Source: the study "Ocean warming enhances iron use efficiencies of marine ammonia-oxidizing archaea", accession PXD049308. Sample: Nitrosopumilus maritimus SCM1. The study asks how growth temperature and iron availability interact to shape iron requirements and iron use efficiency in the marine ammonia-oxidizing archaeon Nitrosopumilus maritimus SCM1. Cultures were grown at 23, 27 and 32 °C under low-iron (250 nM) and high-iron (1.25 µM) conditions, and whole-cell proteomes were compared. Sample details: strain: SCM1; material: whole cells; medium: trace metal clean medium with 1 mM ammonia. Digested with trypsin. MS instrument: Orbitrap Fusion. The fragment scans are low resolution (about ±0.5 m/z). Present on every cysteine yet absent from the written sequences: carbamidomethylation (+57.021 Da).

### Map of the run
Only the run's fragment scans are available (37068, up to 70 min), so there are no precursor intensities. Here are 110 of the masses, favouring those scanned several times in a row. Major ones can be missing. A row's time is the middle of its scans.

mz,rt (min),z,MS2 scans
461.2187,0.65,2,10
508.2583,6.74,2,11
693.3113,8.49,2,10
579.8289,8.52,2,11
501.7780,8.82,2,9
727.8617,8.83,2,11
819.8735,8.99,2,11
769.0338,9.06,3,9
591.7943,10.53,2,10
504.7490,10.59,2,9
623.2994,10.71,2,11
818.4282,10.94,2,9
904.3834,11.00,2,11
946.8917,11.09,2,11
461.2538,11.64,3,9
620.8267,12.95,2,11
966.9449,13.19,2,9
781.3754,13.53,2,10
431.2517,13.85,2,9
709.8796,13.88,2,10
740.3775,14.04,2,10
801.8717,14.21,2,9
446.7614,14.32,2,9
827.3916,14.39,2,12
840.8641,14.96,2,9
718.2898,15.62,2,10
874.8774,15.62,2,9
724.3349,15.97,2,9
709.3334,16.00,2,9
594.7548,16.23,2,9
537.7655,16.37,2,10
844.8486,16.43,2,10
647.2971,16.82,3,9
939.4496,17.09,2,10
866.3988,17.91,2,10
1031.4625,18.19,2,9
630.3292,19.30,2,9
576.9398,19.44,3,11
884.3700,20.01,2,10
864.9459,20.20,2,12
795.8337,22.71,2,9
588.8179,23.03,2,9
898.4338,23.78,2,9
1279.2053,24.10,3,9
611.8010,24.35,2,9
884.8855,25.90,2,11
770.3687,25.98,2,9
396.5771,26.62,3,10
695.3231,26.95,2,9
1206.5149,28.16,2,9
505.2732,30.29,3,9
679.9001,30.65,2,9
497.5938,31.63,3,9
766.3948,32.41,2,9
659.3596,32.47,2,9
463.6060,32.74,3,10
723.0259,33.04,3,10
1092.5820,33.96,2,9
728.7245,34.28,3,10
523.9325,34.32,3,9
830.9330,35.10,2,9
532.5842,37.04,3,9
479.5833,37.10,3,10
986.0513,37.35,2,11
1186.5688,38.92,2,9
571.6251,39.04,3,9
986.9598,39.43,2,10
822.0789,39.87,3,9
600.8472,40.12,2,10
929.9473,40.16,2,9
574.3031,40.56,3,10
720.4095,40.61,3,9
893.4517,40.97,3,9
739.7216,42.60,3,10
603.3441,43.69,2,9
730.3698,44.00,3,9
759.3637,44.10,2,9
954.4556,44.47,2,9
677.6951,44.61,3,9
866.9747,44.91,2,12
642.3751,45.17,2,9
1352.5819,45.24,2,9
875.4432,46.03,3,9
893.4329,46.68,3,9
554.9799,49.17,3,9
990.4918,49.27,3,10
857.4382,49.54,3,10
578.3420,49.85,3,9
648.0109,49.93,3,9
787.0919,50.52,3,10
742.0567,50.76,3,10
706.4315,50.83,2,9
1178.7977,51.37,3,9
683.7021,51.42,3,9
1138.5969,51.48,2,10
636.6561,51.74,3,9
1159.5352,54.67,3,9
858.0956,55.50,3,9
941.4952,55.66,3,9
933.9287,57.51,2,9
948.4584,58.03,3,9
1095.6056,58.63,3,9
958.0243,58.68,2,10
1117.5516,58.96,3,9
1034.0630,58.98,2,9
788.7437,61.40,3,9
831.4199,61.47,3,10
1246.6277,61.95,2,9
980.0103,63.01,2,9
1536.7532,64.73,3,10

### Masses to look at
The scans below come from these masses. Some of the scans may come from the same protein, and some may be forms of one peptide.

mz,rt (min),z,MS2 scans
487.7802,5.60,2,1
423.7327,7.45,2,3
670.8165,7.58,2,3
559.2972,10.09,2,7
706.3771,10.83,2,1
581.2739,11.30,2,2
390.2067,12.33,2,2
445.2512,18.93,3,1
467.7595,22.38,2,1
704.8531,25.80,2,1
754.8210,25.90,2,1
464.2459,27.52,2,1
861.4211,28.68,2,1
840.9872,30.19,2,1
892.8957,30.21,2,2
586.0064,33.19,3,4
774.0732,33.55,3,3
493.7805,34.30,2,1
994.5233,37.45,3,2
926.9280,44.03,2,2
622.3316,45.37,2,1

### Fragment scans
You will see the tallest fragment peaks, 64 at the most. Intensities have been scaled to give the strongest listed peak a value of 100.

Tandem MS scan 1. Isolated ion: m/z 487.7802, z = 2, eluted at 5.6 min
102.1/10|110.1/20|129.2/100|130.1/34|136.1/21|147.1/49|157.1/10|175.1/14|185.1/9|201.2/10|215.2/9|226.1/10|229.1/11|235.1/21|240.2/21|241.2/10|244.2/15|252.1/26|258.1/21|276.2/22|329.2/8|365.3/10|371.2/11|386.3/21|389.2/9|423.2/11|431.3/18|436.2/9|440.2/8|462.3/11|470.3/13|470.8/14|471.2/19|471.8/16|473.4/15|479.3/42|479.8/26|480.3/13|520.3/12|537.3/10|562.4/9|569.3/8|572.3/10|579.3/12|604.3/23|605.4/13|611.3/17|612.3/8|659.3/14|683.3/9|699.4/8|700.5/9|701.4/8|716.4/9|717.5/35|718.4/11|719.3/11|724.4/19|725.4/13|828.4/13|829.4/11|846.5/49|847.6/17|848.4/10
Assignment: KEISQLEK
Conf.: 99%
Other contenders: -
Protein: ATP-dependent DNA helicase Hel308 (hel308, A9A311)
Fragment matches: y(1) +K 147.1, y(2) +E 276.2, y(3) +L 389.2, y(5) +SQ 604.3, y(6) +I 717.5, y(7) +E 846.5, b(2) +KE 258.1, b(3) +I 371.2, b(6) +SQL 699.4, b(7) +E 828.4, y(1)-18 129.2, b(2)-18 240.2, b(4)-18 440.2, b(5)-17 569.3, y(6) isotope 718.4, y(7) isotope 847.6

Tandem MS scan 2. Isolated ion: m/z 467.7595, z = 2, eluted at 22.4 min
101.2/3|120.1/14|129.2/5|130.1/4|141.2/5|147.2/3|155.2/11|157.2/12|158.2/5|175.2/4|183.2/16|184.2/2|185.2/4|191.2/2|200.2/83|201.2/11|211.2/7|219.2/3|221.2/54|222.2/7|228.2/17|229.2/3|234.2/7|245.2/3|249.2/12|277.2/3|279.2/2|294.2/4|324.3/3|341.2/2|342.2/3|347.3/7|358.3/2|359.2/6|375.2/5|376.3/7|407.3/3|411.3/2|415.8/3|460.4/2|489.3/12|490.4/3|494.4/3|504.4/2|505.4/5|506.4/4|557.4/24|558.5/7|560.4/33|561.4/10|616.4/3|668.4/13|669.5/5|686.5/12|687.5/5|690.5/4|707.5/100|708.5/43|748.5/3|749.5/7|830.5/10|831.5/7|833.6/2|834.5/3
Assignment: NIFAINSR
Conf.: 99%
Other contenders: -
Protein: Methionine aminopeptidase (map, A9A368)
Fragment matches: y(1) +R 175.2, y(3) +NS 376.3, y(4) +I 489.3, y(5) +A 560.4, y(6) +F 707.5, b(2) +NI 228.2, b(3) +F 375.2, y(1)-18 157.2, y(3)-17 359.2, y(6)-17 690.5, b(2)-17 211.2, a(2) 200.2, a(3) 347.3, imm F 120.1, y(4) isotope 490.4, y(5) isotope 561.4, y(6) isotope 708.5

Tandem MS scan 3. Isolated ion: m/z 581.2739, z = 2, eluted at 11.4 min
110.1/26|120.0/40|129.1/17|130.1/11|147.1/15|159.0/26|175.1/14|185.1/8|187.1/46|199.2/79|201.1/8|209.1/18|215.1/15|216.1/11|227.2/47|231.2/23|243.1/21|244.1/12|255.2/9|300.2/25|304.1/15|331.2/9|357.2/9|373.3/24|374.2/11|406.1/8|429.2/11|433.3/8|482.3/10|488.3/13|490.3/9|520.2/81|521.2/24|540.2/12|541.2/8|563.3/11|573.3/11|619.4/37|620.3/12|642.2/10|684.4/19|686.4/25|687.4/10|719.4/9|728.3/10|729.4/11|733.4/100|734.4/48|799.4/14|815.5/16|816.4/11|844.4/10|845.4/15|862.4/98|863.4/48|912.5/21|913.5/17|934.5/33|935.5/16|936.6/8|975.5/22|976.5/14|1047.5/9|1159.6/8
Assignment: DALENVSEER
Conf.: 99%
Other contenders: -
Protein: ATP-dependent DNA helicase Hel308 (hel308, A9A311)
Fragment matches: y(1) +R 175.1, y(2) +E 304.1, y(3) +E 433.3, y(4) +S 520.2, y(5) +V 619.4, y(6) +N 733.4, y(7) +E 862.4, y(8) +L 975.5, y(8)^2 488.3, b(2) +DA 187.1, b(3) +L 300.2, b(4) +E 429.2, b(6) +NV 642.2, b(7) +S 729.4, y(7)-18 844.4, a(2) 159.0, y(4) isotope 521.2, y(5) isotope 620.3, y(6) isotope 734.4, y(7) isotope 863.4, y(8) isotope 976.5

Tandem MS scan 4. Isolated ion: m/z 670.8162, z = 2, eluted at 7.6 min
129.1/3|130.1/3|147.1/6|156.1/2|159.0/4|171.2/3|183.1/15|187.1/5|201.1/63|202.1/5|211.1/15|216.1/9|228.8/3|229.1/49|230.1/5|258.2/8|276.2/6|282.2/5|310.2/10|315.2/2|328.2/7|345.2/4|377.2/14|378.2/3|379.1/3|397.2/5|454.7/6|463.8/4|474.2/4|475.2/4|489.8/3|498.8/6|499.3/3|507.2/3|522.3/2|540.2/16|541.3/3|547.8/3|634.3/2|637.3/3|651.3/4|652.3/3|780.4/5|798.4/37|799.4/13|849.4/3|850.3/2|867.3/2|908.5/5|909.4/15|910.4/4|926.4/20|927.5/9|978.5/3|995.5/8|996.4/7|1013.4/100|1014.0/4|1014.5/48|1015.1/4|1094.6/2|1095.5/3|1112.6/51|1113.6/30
Assignment: EVVSQEEYTEK
Conf.: 99%
Other contenders: -
Protein: Methylisocitrate lyase (Nmar_0256, A9A324)
Fragment matches: y(1) +K 147.1, y(2) +E 276.2, y(3) +T 377.2, y(4) +Y 540.2, y(6) +EE 798.4, y(7) +Q 926.4, y(7)^2 463.8, y(8) +S 1013.4, y(8)^2 507.2, y(9) +V 1112.6, b(2) +EV 229.1, b(3) +V 328.2, y(1)-18 129.1, y(2)-18 258.2, y(4)-18 522.3, y(5)-18 651.3, y(6)-18 780.4, y(7)-18 908.5, y(7)-17 909.4, y(8)-18 995.5, y(9)-18 1094.6, y(9)-17 1095.5, b(2)-18 211.1, b(3)-18 310.2, b(4)-18 397.2, a(2) 201.1, y(3) isotope 378.2, y(4) isotope 541.3, y(6) isotope 799.4, y(7)-17 isotope 910.4, y(7) isotope 927.5, y(9) isotope 1113.6

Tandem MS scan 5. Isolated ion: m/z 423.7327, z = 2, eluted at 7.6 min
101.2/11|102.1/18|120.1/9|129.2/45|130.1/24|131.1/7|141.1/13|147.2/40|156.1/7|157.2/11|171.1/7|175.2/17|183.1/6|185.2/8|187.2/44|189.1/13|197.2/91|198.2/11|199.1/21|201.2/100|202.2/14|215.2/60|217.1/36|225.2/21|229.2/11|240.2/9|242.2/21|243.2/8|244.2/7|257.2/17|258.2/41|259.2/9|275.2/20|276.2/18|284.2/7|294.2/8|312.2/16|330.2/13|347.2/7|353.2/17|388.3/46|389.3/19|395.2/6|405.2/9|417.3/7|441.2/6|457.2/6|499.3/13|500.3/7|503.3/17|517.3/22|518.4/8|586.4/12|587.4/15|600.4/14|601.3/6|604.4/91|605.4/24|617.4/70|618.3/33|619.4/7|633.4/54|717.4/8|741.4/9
Assignment: ELSELQK
Conf.: 80%
Other contenders: EISQLEK - 10%
Another sequence also explains some of the peaks.
Fragment matches for the leading candidate: y(1) +K 147.2, y(2) +Q 275.2, y(3) +L 388.3, y(4) +E 517.3, y(5) +S 604.4, y(6) +L 717.4, b(2) +EL 243.2, b(3) +S 330.2, y(1)-18 129.2, y(2)-18 257.2, y(2)-17 258.2, y(4)-18 499.3, y(5)-18 586.4, y(5)-17 587.4, b(2)-18 225.2, b(3)-18 312.2, b(4)-18 441.2, a(1) 102.1, a(2) 215.2, y(4) isotope 518.4, y(5) isotope 605.4

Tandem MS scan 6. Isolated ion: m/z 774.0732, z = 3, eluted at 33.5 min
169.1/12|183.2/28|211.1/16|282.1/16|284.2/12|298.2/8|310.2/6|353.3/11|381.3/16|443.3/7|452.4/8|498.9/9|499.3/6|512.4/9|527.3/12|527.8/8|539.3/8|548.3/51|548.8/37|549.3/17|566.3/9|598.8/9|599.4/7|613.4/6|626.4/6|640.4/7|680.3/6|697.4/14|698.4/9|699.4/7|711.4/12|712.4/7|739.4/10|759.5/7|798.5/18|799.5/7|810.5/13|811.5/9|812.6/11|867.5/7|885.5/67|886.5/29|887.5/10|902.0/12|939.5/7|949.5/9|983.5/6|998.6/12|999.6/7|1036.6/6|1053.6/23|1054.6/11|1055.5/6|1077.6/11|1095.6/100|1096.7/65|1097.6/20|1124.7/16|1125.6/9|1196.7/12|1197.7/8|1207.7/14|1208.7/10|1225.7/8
Assignment: APLVANMIEGGATPISSAQDLHK
Conf.: 98%
Other contenders: -
Protein: Methylisocitrate lyase (Nmar_0256, A9A324)
Fragment matches: y(2) +HK 284.2, y(4) +DL 512.4, y(5) +Q 640.4, y(6) +A 711.4, y(7) +S 798.5, y(8) +S 885.5, y(8)^2 443.3, y(9) +I 998.6, y(10) +P 1095.6, y(11) +T 1196.7, y(11)^2 598.8, y(16)^2 812.6, b(2) +AP 169.1, b(3) +L 282.1, b(4) +V 381.3, b(5) +A 452.4, b(6) +N 566.3, b(7) +M 697.4, b(8) +I 810.5, b(9) +E 939.5, b(11) +GG 1053.6, b(11)^2 527.3, b(12) +A 1124.7, b(13) +T 1225.7, b(13)^2 613.4, y(8)-18 867.5, y(10)-18 1077.6, b(11)-17 1036.6, b(13)-18 1207.7, b(6)-18 or y(10)^2 548.3, y(6) isotope 712.4, y(7) isotope 799.5, b(8) isotope 811.5, y(8) isotope 886.5, y(9) isotope 999.6, b(11) isotope 1054.6, y(10) isotope 1096.7, b(12) isotope 1125.6, y(11) isotope 1197.7, b(13)-18 isotope 1208.7

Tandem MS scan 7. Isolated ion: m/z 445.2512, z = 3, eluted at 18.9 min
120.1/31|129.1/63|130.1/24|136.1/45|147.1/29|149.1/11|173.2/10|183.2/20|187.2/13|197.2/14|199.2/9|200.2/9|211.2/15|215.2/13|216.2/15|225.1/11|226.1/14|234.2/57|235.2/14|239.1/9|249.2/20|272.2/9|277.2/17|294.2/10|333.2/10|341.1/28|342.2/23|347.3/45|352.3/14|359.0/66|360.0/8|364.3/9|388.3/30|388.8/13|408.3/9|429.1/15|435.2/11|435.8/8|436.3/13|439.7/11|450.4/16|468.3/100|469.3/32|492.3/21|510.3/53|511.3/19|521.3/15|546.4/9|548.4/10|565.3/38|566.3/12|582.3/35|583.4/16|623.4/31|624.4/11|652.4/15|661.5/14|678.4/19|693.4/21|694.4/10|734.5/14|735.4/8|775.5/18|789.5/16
Assignment: ELKDPQLYLSK
Conf.: 90%
Other contenders: -
Fragment matches: y(1) +K 147.1, y(2) +S 234.2, y(3) +L 347.3, y(4) +Y 510.3, y(5) +L 623.4, y(9)^2 546.4, y(1)-18 129.1, y(2)-18 216.2, y(4)-18 492.3, b(2)-18 225.1, b(4)-18 468.3, b(5)-18 565.3, b(6)-18 693.4, a(2) 215.2, imm Y 136.1, b(4)-18 isotope 469.3, y(4) isotope 511.3, b(5)-18 isotope 566.3, y(5) isotope 624.4, b(6)-18 isotope 694.4

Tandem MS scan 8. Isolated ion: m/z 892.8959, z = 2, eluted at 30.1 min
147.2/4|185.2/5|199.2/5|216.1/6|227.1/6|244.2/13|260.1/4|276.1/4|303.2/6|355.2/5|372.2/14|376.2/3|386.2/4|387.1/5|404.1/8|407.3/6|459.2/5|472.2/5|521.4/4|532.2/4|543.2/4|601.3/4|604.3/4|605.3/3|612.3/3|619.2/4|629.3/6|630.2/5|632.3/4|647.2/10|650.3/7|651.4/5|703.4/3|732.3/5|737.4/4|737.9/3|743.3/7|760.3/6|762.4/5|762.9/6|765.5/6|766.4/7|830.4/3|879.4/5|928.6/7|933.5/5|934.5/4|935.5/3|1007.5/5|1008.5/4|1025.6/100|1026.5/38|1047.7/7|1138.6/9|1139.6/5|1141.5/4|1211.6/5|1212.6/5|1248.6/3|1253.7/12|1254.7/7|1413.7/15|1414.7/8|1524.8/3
Assignment: NEQCDIPYDENFLK
Conf.: 99%
Other contenders: -
Protein: Uncharacterized protein (Nmar_1434, A9A3R8)
Fragment matches: y(1) +K 147.2, y(2) +L 260.1, y(3) +F 407.3, y(4) +N 521.4, y(5) +E 650.3, y(6) +D 765.5, y(7) +Y 928.6, y(8) +P 1025.6, y(9) +I 1138.6, y(10) +D 1253.7, y(11) +C 1413.7, b(2) +NE 244.2, b(3) +Q 372.2, b(4) +C 532.2, b(5) +D 647.2, b(6) +I 760.3, y(5)-18 632.3, y(8)-18 1007.5, y(12)-17 1524.8, b(2)-17 227.1, b(3)-17 355.2, b(5)-18 629.3, b(6)-17 743.3, a(2) 216.1, a(5) 619.2, a(6) 732.3, y(8) isotope 1026.5, y(9) isotope 1139.6, y(10) isotope 1254.7, y(11) isotope 1414.7

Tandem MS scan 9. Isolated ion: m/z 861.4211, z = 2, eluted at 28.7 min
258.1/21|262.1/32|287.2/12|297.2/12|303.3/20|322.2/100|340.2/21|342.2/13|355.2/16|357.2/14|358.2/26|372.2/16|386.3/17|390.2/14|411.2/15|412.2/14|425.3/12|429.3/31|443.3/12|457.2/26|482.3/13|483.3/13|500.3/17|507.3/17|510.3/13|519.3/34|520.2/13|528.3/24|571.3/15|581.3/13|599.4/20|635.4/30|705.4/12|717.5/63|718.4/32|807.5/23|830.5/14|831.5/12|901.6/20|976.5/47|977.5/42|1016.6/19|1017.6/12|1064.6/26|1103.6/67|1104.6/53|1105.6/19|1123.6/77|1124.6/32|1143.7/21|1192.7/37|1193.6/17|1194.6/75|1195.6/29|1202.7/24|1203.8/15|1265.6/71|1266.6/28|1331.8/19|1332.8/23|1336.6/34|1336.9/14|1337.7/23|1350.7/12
Assignment: TCQEVSDALPIMTGAK selected as M+1
Conf.: 90%
Other contenders: -
Protein: phosphoserine phosphatase (Nmar_0666, A9A3D3)
Fragment matches: y(5) 507.3, y(7) +PI 717.5, y(8) +L 830.5, y(9) +A 901.6, y(10) +D 1016.6, y(11) +S 1103.6, y(12) +V 1202.7, y(13) +E 1331.8, b(2) +TC 262.1, b(3) +Q 390.2, b(4) +E 519.3, b(6) +VS 705.4, b(3)-18 372.2, b(4) isotope 520.2, y(7) isotope 718.4, y(10) isotope 1017.6, y(11) isotope 1104.6, y(12) isotope 1203.8

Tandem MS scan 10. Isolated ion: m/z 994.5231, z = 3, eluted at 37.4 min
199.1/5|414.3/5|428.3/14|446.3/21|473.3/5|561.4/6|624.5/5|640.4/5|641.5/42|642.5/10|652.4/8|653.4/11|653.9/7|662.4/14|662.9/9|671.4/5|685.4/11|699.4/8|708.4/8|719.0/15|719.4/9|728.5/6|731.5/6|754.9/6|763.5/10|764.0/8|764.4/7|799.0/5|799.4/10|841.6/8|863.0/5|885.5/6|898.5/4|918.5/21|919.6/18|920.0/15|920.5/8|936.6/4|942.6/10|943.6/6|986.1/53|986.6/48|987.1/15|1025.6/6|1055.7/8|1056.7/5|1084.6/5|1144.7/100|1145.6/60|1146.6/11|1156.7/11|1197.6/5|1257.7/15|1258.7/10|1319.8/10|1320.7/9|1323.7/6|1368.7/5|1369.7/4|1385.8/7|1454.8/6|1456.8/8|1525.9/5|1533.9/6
Assignment: KGEVQVPEGTNTTLAAQLPEPIFDPTTK
Conf.: 90%
Other contenders: -
Protein: Phosphoribosylaminoimidazole-succinocarboxamide synthase (purC, A9A5G9)
Fragment matches: y(4) 446.3, y(5) +D 561.4, y(6) +F 708.4, y(8) +PI 918.5, y(10) +PE 1144.7, y(11) +L 1257.7, y(12) +Q 1385.8, y(13) +A 1456.8, b(4) 414.3, b(6) +QV 641.5, b(10) 1025.6, b(13)^2 +NTT 671.4, b(14) +L 1454.8, b(15) +A 1525.9, b(15)^2 763.5, b(16)^2 +A 799.0, y(4)-18 428.3, y(12)-17 1368.7, b(6)-17 624.5, b(13)-18 1323.7, b(13)-18^2 662.4, b(14)-18^2 719.0, b(6) isotope 642.5, y(10) isotope 1145.6, y(11) isotope 1258.7, y(12)-17 isotope 1369.7

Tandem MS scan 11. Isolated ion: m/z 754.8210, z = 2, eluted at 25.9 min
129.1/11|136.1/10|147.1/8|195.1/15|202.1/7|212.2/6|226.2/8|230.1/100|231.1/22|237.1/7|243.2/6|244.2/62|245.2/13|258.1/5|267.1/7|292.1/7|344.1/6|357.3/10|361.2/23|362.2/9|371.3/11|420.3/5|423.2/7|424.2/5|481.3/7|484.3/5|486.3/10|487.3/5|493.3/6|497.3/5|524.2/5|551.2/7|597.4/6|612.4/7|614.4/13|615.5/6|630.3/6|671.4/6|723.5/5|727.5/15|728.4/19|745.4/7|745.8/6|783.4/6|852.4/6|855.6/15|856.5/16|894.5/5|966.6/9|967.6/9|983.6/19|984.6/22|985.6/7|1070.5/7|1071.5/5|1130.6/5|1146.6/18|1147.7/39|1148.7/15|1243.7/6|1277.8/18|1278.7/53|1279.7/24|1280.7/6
Assignment: no confident match

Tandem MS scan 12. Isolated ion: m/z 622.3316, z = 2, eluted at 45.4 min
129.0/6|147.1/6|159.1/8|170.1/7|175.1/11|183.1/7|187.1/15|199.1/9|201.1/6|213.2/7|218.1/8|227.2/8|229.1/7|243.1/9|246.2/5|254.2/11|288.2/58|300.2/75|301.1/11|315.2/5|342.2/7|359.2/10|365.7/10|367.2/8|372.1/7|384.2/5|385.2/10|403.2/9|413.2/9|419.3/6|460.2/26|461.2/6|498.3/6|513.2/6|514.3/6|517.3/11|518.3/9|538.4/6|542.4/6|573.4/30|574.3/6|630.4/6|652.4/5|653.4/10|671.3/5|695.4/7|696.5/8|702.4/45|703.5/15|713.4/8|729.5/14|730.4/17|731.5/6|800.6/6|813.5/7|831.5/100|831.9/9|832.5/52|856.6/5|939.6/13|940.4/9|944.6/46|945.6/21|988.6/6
Assignment: ADLLEELGDLR
Conf.: 99%
Other contenders: -
Protein: ATP-dependent DNA helicase Hel308 (hel308, A9A311)
Fragment matches: y(1) +R 175.1, y(2) +L 288.2, y(3) +D 403.2, y(4) +G 460.2, y(5) +L 573.4, y(6) +E 702.4, y(7) +E 831.5, y(8) +L 944.6, b(2) +AD 187.1, b(3) +L 300.2, b(4) +L 413.2, b(5) +E 542.4, b(6) +E 671.3, b(2)-17 170.1, b(6)-18 653.4, a(2) 159.1, a(5) 514.3, a(4) or y(3)-18 385.2, y(4) isotope 461.2, y(5) isotope 574.3, y(6) isotope 703.5, y(8) isotope 945.6

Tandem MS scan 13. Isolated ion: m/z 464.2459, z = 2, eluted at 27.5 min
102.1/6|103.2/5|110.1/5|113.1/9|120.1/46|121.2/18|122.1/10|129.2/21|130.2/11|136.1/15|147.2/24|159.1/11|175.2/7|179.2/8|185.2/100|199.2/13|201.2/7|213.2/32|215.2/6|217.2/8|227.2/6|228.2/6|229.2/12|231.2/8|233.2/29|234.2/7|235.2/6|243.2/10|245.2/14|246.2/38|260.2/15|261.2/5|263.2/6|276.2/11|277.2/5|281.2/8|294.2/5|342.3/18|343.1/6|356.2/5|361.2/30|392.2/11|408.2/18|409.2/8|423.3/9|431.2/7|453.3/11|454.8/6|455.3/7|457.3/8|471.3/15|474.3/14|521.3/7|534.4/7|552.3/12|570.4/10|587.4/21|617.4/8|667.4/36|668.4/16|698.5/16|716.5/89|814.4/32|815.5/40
Assignment: LFDEYLK
Conf.: 99%
Other contenders: -
Protein: 16S rRNA aminocarboxypropyltransferase (Nmar_0617, A9A384)
Fragment matches: y(1) +K 147.2, y(2) +L 260.2, y(3) +Y 423.3, y(4) +E 552.3, y(5) +D 667.4, y(6) +F 814.4, b(2) +LF 261.2, y(1)-18 129.2, y(4)-18 534.4, a(2) 233.2, b(2)-18 or y(2)-17 243.2, parent-18^2 455.3, imm F 120.1, imm Y 136.1

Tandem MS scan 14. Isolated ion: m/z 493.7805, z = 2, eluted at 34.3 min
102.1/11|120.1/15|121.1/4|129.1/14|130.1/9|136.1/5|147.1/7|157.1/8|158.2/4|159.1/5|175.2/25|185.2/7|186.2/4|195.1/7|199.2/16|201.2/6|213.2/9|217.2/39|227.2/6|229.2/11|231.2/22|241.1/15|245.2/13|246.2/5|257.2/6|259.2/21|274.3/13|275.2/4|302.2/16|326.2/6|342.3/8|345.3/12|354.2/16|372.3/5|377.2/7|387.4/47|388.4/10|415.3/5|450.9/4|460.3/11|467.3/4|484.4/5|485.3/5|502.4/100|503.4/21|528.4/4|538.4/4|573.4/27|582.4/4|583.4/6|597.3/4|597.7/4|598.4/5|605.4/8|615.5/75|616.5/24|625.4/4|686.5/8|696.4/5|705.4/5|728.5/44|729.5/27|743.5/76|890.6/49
Assignment: EELLDLVR
Conf.: 99%
Other contenders: -
Protein: ATP-dependent DNA helicase Hel308 (hel308, A9A311)
Fragment matches: y(1) +R 175.2, y(2) +V 274.3, y(3) +L 387.4, y(4) +D 502.4, y(5) +L 615.5, y(6) +L 728.5, b(2) +EE 259.2, b(3) +L 372.3, y(1)-18 157.1, y(2)-17 257.2, y(4)-18 484.4, y(5)-17 598.4, b(2)-18 241.1, b(3)-18 354.2, b(4)-18 467.3, b(5)-18 582.4, a(1) 102.1, a(2) 231.2, y(3) isotope 388.4, y(4) isotope 503.4, y(5) isotope 616.5, y(6) isotope 729.5

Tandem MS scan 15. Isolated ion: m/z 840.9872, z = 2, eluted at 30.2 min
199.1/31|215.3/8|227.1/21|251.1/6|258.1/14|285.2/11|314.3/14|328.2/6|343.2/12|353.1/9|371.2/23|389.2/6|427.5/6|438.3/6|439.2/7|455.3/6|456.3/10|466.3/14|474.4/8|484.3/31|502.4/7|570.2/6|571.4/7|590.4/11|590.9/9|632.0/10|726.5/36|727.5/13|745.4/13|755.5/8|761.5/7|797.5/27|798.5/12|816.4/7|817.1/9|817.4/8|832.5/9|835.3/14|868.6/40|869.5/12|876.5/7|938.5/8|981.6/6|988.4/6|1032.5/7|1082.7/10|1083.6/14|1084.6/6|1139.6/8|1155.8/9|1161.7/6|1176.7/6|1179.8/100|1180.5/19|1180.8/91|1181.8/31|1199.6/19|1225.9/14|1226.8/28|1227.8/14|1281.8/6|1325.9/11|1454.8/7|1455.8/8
Assignment: LLSSTPTLAAGVNLPAR
Conf.: 99%
Other contenders: -
Protein: ATP-dependent DNA helicase Hel308 (hel308, A9A311)
Fragment matches: y(3) +PAR 343.2, y(4) +L 456.3, y(5) +N 570.2, y(7) +GV 726.5, y(8) +A 797.5, y(9) +A 868.6, y(10) +L 981.6, y(11) +T 1082.7, y(12) +P 1179.8, y(12)^2 590.4, y(15) +SST 1454.8, b(2) +LL 227.1, b(3) +S 314.3, b(5) +ST 502.4, b(13) 1225.9, y(4)-18 438.3, y(4)-17 439.2, y(12)-18 1161.7, y(13)-18^2 632.0, b(5)-18 484.3, a(2) 199.1, a(5) 474.4, a(6) 571.4, y(7) isotope 727.5, y(8) isotope 798.5, y(9) isotope 869.5, y(15) isotope 1455.8

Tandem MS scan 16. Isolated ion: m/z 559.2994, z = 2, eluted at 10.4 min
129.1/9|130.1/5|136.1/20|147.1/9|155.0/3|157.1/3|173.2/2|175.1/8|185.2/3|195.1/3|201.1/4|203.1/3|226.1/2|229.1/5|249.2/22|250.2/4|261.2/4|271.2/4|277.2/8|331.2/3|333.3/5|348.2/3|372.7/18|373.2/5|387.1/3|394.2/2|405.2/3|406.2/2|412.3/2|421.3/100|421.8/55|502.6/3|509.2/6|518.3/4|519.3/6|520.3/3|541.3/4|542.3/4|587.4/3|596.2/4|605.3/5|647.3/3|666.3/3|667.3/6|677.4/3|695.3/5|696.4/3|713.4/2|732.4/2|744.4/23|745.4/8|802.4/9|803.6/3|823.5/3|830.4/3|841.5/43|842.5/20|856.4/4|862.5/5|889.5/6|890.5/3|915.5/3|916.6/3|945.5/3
Assignment: LYPPQADSVK
Conf.: 99%
Other contenders: -
Protein: ATP-dependent DNA helicase Hel308 (hel308, A9A311)
Fragment matches: y(1) +K 147.1, y(3) +SV 333.3, y(5) +AD 519.3, y(6) +Q 647.3, y(7) +P 744.4, y(7)^2 372.7, y(8) +P 841.5, y(8)^2 421.3, b(2) +LY 277.2, y(1)-18 129.1, y(8)-18 823.5, a(2) 249.2, imm Y 136.1, y(7) isotope 745.4, y(8) isotope 842.5

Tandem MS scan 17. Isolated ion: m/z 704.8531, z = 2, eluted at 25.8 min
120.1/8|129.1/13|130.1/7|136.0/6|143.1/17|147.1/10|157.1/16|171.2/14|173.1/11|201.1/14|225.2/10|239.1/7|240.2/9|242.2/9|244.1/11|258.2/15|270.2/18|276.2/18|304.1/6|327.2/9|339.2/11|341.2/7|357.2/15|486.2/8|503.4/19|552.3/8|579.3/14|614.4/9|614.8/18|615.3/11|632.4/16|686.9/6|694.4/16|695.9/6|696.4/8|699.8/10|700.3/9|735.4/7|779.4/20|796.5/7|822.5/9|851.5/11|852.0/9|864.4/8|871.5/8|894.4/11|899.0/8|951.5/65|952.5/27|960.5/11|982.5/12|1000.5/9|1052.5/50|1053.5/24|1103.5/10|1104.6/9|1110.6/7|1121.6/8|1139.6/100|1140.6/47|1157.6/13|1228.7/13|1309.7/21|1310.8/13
Assignment: VGISTGDFENIEK
Conf.: 99%
Other contenders: -
Protein: ATP-dependent DNA helicase Hel308 (hel308, A9A311)
Fragment matches: y(1) +K 147.1, y(2) +E 276.2, y(4) +NI 503.4, y(5) +E 632.4, y(6) +F 779.4, y(7) +D 894.4, y(8) +G 951.5, y(9) +T 1052.5, y(10) +S 1139.6, y(12) +GI 1309.7, b(2) +VG 157.1, b(3) +I 270.2, b(4) +S 357.2, y(2)-18 258.2, y(4)-17 486.2, y(5)-18 614.4, y(5)-17 615.3, y(10)-18 1121.6, b(4)-18 339.2, a(3) 242.2, a(2) or y(1)-18 129.1, parent-18^2 695.9, imm F 120.1, y(8) isotope 952.5, y(9) isotope 1053.5, y(10) isotope 1140.6, y(12) isotope 1310.8

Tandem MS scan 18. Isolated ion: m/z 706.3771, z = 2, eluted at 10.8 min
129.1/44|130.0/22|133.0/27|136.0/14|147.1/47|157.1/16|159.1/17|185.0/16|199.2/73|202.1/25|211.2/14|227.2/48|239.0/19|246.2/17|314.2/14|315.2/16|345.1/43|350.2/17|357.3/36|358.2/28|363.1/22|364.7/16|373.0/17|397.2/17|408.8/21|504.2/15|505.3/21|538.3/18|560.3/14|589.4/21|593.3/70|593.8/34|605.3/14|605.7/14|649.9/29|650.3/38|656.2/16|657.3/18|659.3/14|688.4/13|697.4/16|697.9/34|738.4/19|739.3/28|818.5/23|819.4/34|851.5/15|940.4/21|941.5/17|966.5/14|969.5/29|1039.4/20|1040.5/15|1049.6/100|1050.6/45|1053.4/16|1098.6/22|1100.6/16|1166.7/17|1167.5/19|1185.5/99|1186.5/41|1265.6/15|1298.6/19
Assignment: ILSENEHTELVK
Conf.: 99%
Other contenders: -
Protein: ATP-dependent DNA helicase Hel308 (hel308, A9A311)
Fragment matches: y(1) +K 147.1, y(2) +V 246.2, y(5) +TEL 589.4, y(8) +NEH 969.5, y(9) +E 1098.6, y(10) +S 1185.5, y(10)^2 593.3, y(11) +L 1298.6, y(11)^2 649.9, b(2) +IL 227.2, b(3) +S 314.2, b(9) 1053.4, b(10) +L 1166.7, b(11) +V 1265.6, y(1)-18 129.1, y(10)-18 1167.5, a(2) 199.2, parent-18^2 697.4, y(10) isotope 1186.5

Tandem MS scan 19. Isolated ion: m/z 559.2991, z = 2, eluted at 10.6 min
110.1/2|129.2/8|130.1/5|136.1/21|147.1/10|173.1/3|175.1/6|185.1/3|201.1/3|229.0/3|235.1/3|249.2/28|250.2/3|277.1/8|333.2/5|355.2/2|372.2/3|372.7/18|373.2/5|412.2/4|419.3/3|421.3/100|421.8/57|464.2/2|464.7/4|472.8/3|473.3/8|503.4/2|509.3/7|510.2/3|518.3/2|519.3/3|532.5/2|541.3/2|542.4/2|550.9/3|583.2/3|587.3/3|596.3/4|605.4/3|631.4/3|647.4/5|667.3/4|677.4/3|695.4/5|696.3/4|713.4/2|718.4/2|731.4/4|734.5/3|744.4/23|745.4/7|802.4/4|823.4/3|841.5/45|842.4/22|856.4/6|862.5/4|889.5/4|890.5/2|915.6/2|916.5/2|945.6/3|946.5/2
Same precursor as scan 16 and at about the same time. The peaks in common include scan 16's y(1), y(3), y(5), y(6), y(7), y(7)^2, y(8) and y(8)^2.
Assignment: LYPPQADSVK
Conf.: 99%
Other contenders: -
Protein: ATP-dependent DNA helicase Hel308 (hel308, A9A311)
Fragment matches: y(1) +K 147.1, y(3) +SV 333.2, y(5) +AD 519.3, y(6) +Q 647.4, y(7) +P 744.4, y(7)^2 372.7, y(8) +P 841.5, y(8)^2 421.3, b(2) +LY 277.1, y(1)-18 129.2, y(8)-18 823.4, a(2) 249.2, imm Y 136.1, y(7) isotope 745.4, y(8) isotope 842.4

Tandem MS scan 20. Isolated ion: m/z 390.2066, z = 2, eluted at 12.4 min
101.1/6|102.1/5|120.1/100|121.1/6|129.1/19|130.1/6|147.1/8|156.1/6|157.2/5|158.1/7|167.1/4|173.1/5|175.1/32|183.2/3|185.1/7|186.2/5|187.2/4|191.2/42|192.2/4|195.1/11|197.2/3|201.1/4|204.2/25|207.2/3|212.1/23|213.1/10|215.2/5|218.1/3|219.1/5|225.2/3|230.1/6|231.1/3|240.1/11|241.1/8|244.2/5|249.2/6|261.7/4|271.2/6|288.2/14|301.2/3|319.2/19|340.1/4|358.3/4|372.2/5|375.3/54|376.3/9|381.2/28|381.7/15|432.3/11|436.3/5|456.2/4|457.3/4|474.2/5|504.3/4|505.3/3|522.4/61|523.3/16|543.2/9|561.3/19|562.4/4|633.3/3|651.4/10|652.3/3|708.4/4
Assignment: KGDFQGK
Conf.: 60%
Other contenders: AVSM[+15.9949]ISR - 10%
Another sequence also explains some of the peaks.
Protein: DUF35 domain-containing protein (Nmar_0840, A9A5M5), if the peptide is right
Fragment matches for the leading candidate: y(1) +K 147.1, y(2) +G 204.2, y(4)^2 +FQ 240.1, y(6) +GD 651.4, b(3) +KGD 301.2, y(1)-18 129.1, a(1) 101.1, a(2) 158.1, parent-18^2 381.2, imm F 120.1, y(6) isotope 652.3

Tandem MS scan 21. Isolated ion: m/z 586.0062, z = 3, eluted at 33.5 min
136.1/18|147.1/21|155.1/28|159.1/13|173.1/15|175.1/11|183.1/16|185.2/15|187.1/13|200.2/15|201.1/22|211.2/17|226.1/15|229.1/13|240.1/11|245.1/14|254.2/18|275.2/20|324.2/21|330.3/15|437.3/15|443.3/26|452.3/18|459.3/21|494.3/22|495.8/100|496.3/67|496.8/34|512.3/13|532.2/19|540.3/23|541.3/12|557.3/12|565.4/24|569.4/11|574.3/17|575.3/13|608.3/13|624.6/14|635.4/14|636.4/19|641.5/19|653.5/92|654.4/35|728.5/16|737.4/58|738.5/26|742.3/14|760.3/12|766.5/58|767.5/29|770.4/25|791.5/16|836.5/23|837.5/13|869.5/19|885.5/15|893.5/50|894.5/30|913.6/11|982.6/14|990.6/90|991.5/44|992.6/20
Assignment: SNKPLIIPGVYDAIGAK
Conf.: 99%
Other contenders: -
Protein: Methylisocitrate lyase (Nmar_0256, A9A324)
Fragment matches: y(1) +K 147.1, y(3) +GA 275.2, y(5) +AI 459.3, y(6) +D 574.3, y(7) +Y 737.4, y(8) +V 836.5, y(9) +G 893.5, y(10) +P 990.6, y(10)^2 495.8, b(3) +SNK 330.3, b(5) +PL 540.3, b(6) +I 653.5, b(7) +I 766.5, y(2)-18 200.2, y(2)-17 201.1, b(6)-18 635.4, b(6)-17 636.4, a(5) 512.3, y(6)-17 or y(16)^3 557.3, imm Y 136.1, b(6) isotope 654.4, y(7) isotope 738.5, b(7) isotope 767.5, y(8) isotope 837.5, y(9) isotope 894.5, y(10) isotope 991.5

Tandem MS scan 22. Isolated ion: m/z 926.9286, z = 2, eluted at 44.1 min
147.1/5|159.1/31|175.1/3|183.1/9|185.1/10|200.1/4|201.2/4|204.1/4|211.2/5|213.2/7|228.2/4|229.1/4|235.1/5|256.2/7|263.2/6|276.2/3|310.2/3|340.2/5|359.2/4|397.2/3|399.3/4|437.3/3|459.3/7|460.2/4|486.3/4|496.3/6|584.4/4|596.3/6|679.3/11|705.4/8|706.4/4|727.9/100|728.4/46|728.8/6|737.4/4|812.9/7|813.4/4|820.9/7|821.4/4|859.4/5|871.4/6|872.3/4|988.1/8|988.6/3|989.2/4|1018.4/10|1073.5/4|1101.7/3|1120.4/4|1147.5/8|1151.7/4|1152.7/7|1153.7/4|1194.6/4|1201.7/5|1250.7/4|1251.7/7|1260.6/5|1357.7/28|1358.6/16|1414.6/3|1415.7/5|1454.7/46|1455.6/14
Assignment: IVWPPIEFCDTCMGK
Conf.: 99%
Other contenders: -
Protein: DUF35 domain-containing protein (Nmar_0840, A9A5M5)
Fragment matches: y(1) +K 147.1, y(2) +G 204.1, y(5) +TCM 596.3, y(7) +CD 871.4, y(8) +F 1018.4, y(9) +E 1147.5, y(10) +I 1260.6, y(11) +P 1357.7, y(11)^2 679.3, y(12) +P 1454.7, y(12)^2 727.9, y(13)^2 +W 820.9, b(2) +IV 213.2, b(3) +W 399.3, b(4) +P 496.3, a(2) 185.1, imm W 159.1, y(7) isotope 872.3, y(12) isotope 1455.6

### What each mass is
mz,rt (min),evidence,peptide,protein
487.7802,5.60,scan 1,KEISQLEK,hel308
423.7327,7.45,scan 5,ELSELQK (uncertain),-
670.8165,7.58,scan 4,EVVSQEEYTEK,Methylisocitrate lyase (A9A324)
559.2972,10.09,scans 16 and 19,LYPPQADSVK,hel308
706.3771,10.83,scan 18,ILSENEHTELVK,hel308
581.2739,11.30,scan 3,DALENVSEER,hel308
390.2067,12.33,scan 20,KGDFQGK (uncertain),"DUF35 domain-containing protein (A9A5M5), if the peptide is right"
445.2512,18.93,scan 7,ELKDPQLYLSK,-
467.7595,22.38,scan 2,NIFAINSR,map
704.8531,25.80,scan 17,VGISTGDFENIEK,hel308
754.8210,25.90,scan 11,no label,-
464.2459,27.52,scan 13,LFDEYLK,16S rRNA aminocarboxypropyltransferase (A9A384)
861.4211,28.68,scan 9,TCQEVSDALPIMTGAK selected as M+1,phosphoserine phosphatase (A9A3D3)
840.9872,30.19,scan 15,LLSSTPTLAAGVNLPAR,hel308
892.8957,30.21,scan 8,NEQCDIPYDENFLK,Uncharacterized protein (A9A3R8)
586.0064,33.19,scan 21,SNKPLIIPGVYDAIGAK,Methylisocitrate lyase (A9A324)
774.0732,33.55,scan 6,APLVANMIEGGATPISSAQDLHK,Methylisocitrate lyase (A9A324)
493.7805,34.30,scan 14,EELLDLVR,hel308
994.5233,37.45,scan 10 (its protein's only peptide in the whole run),KGEVQVPEGTNTTLAAQLPEPIFDPTTK,purC (rests on one peptide)
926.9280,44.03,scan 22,IVWPPIEFCDTCMGK,DUF35 domain-containing protein (A9A5M5)
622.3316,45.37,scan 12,ADLLEELGDLR,hel308

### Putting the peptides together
- Scans 1, 3, 12, 14, 15, 16, 17, 18 and 19: 8 peptides of ATP-dependent DNA helicase Hel308 (hel308, A9A311). These scans cover residues 24-33, 102-114, 280-287, 292-303, 339-355, 516-525, 629-639 and 648-655 of its 709 residues.
- Scans 4, 6 and 21: 3 peptides of Methylisocitrate lyase (Nmar_0256, A9A324). These scans cover residues 10-26, 123-133 and 198-220 of its 288 residues.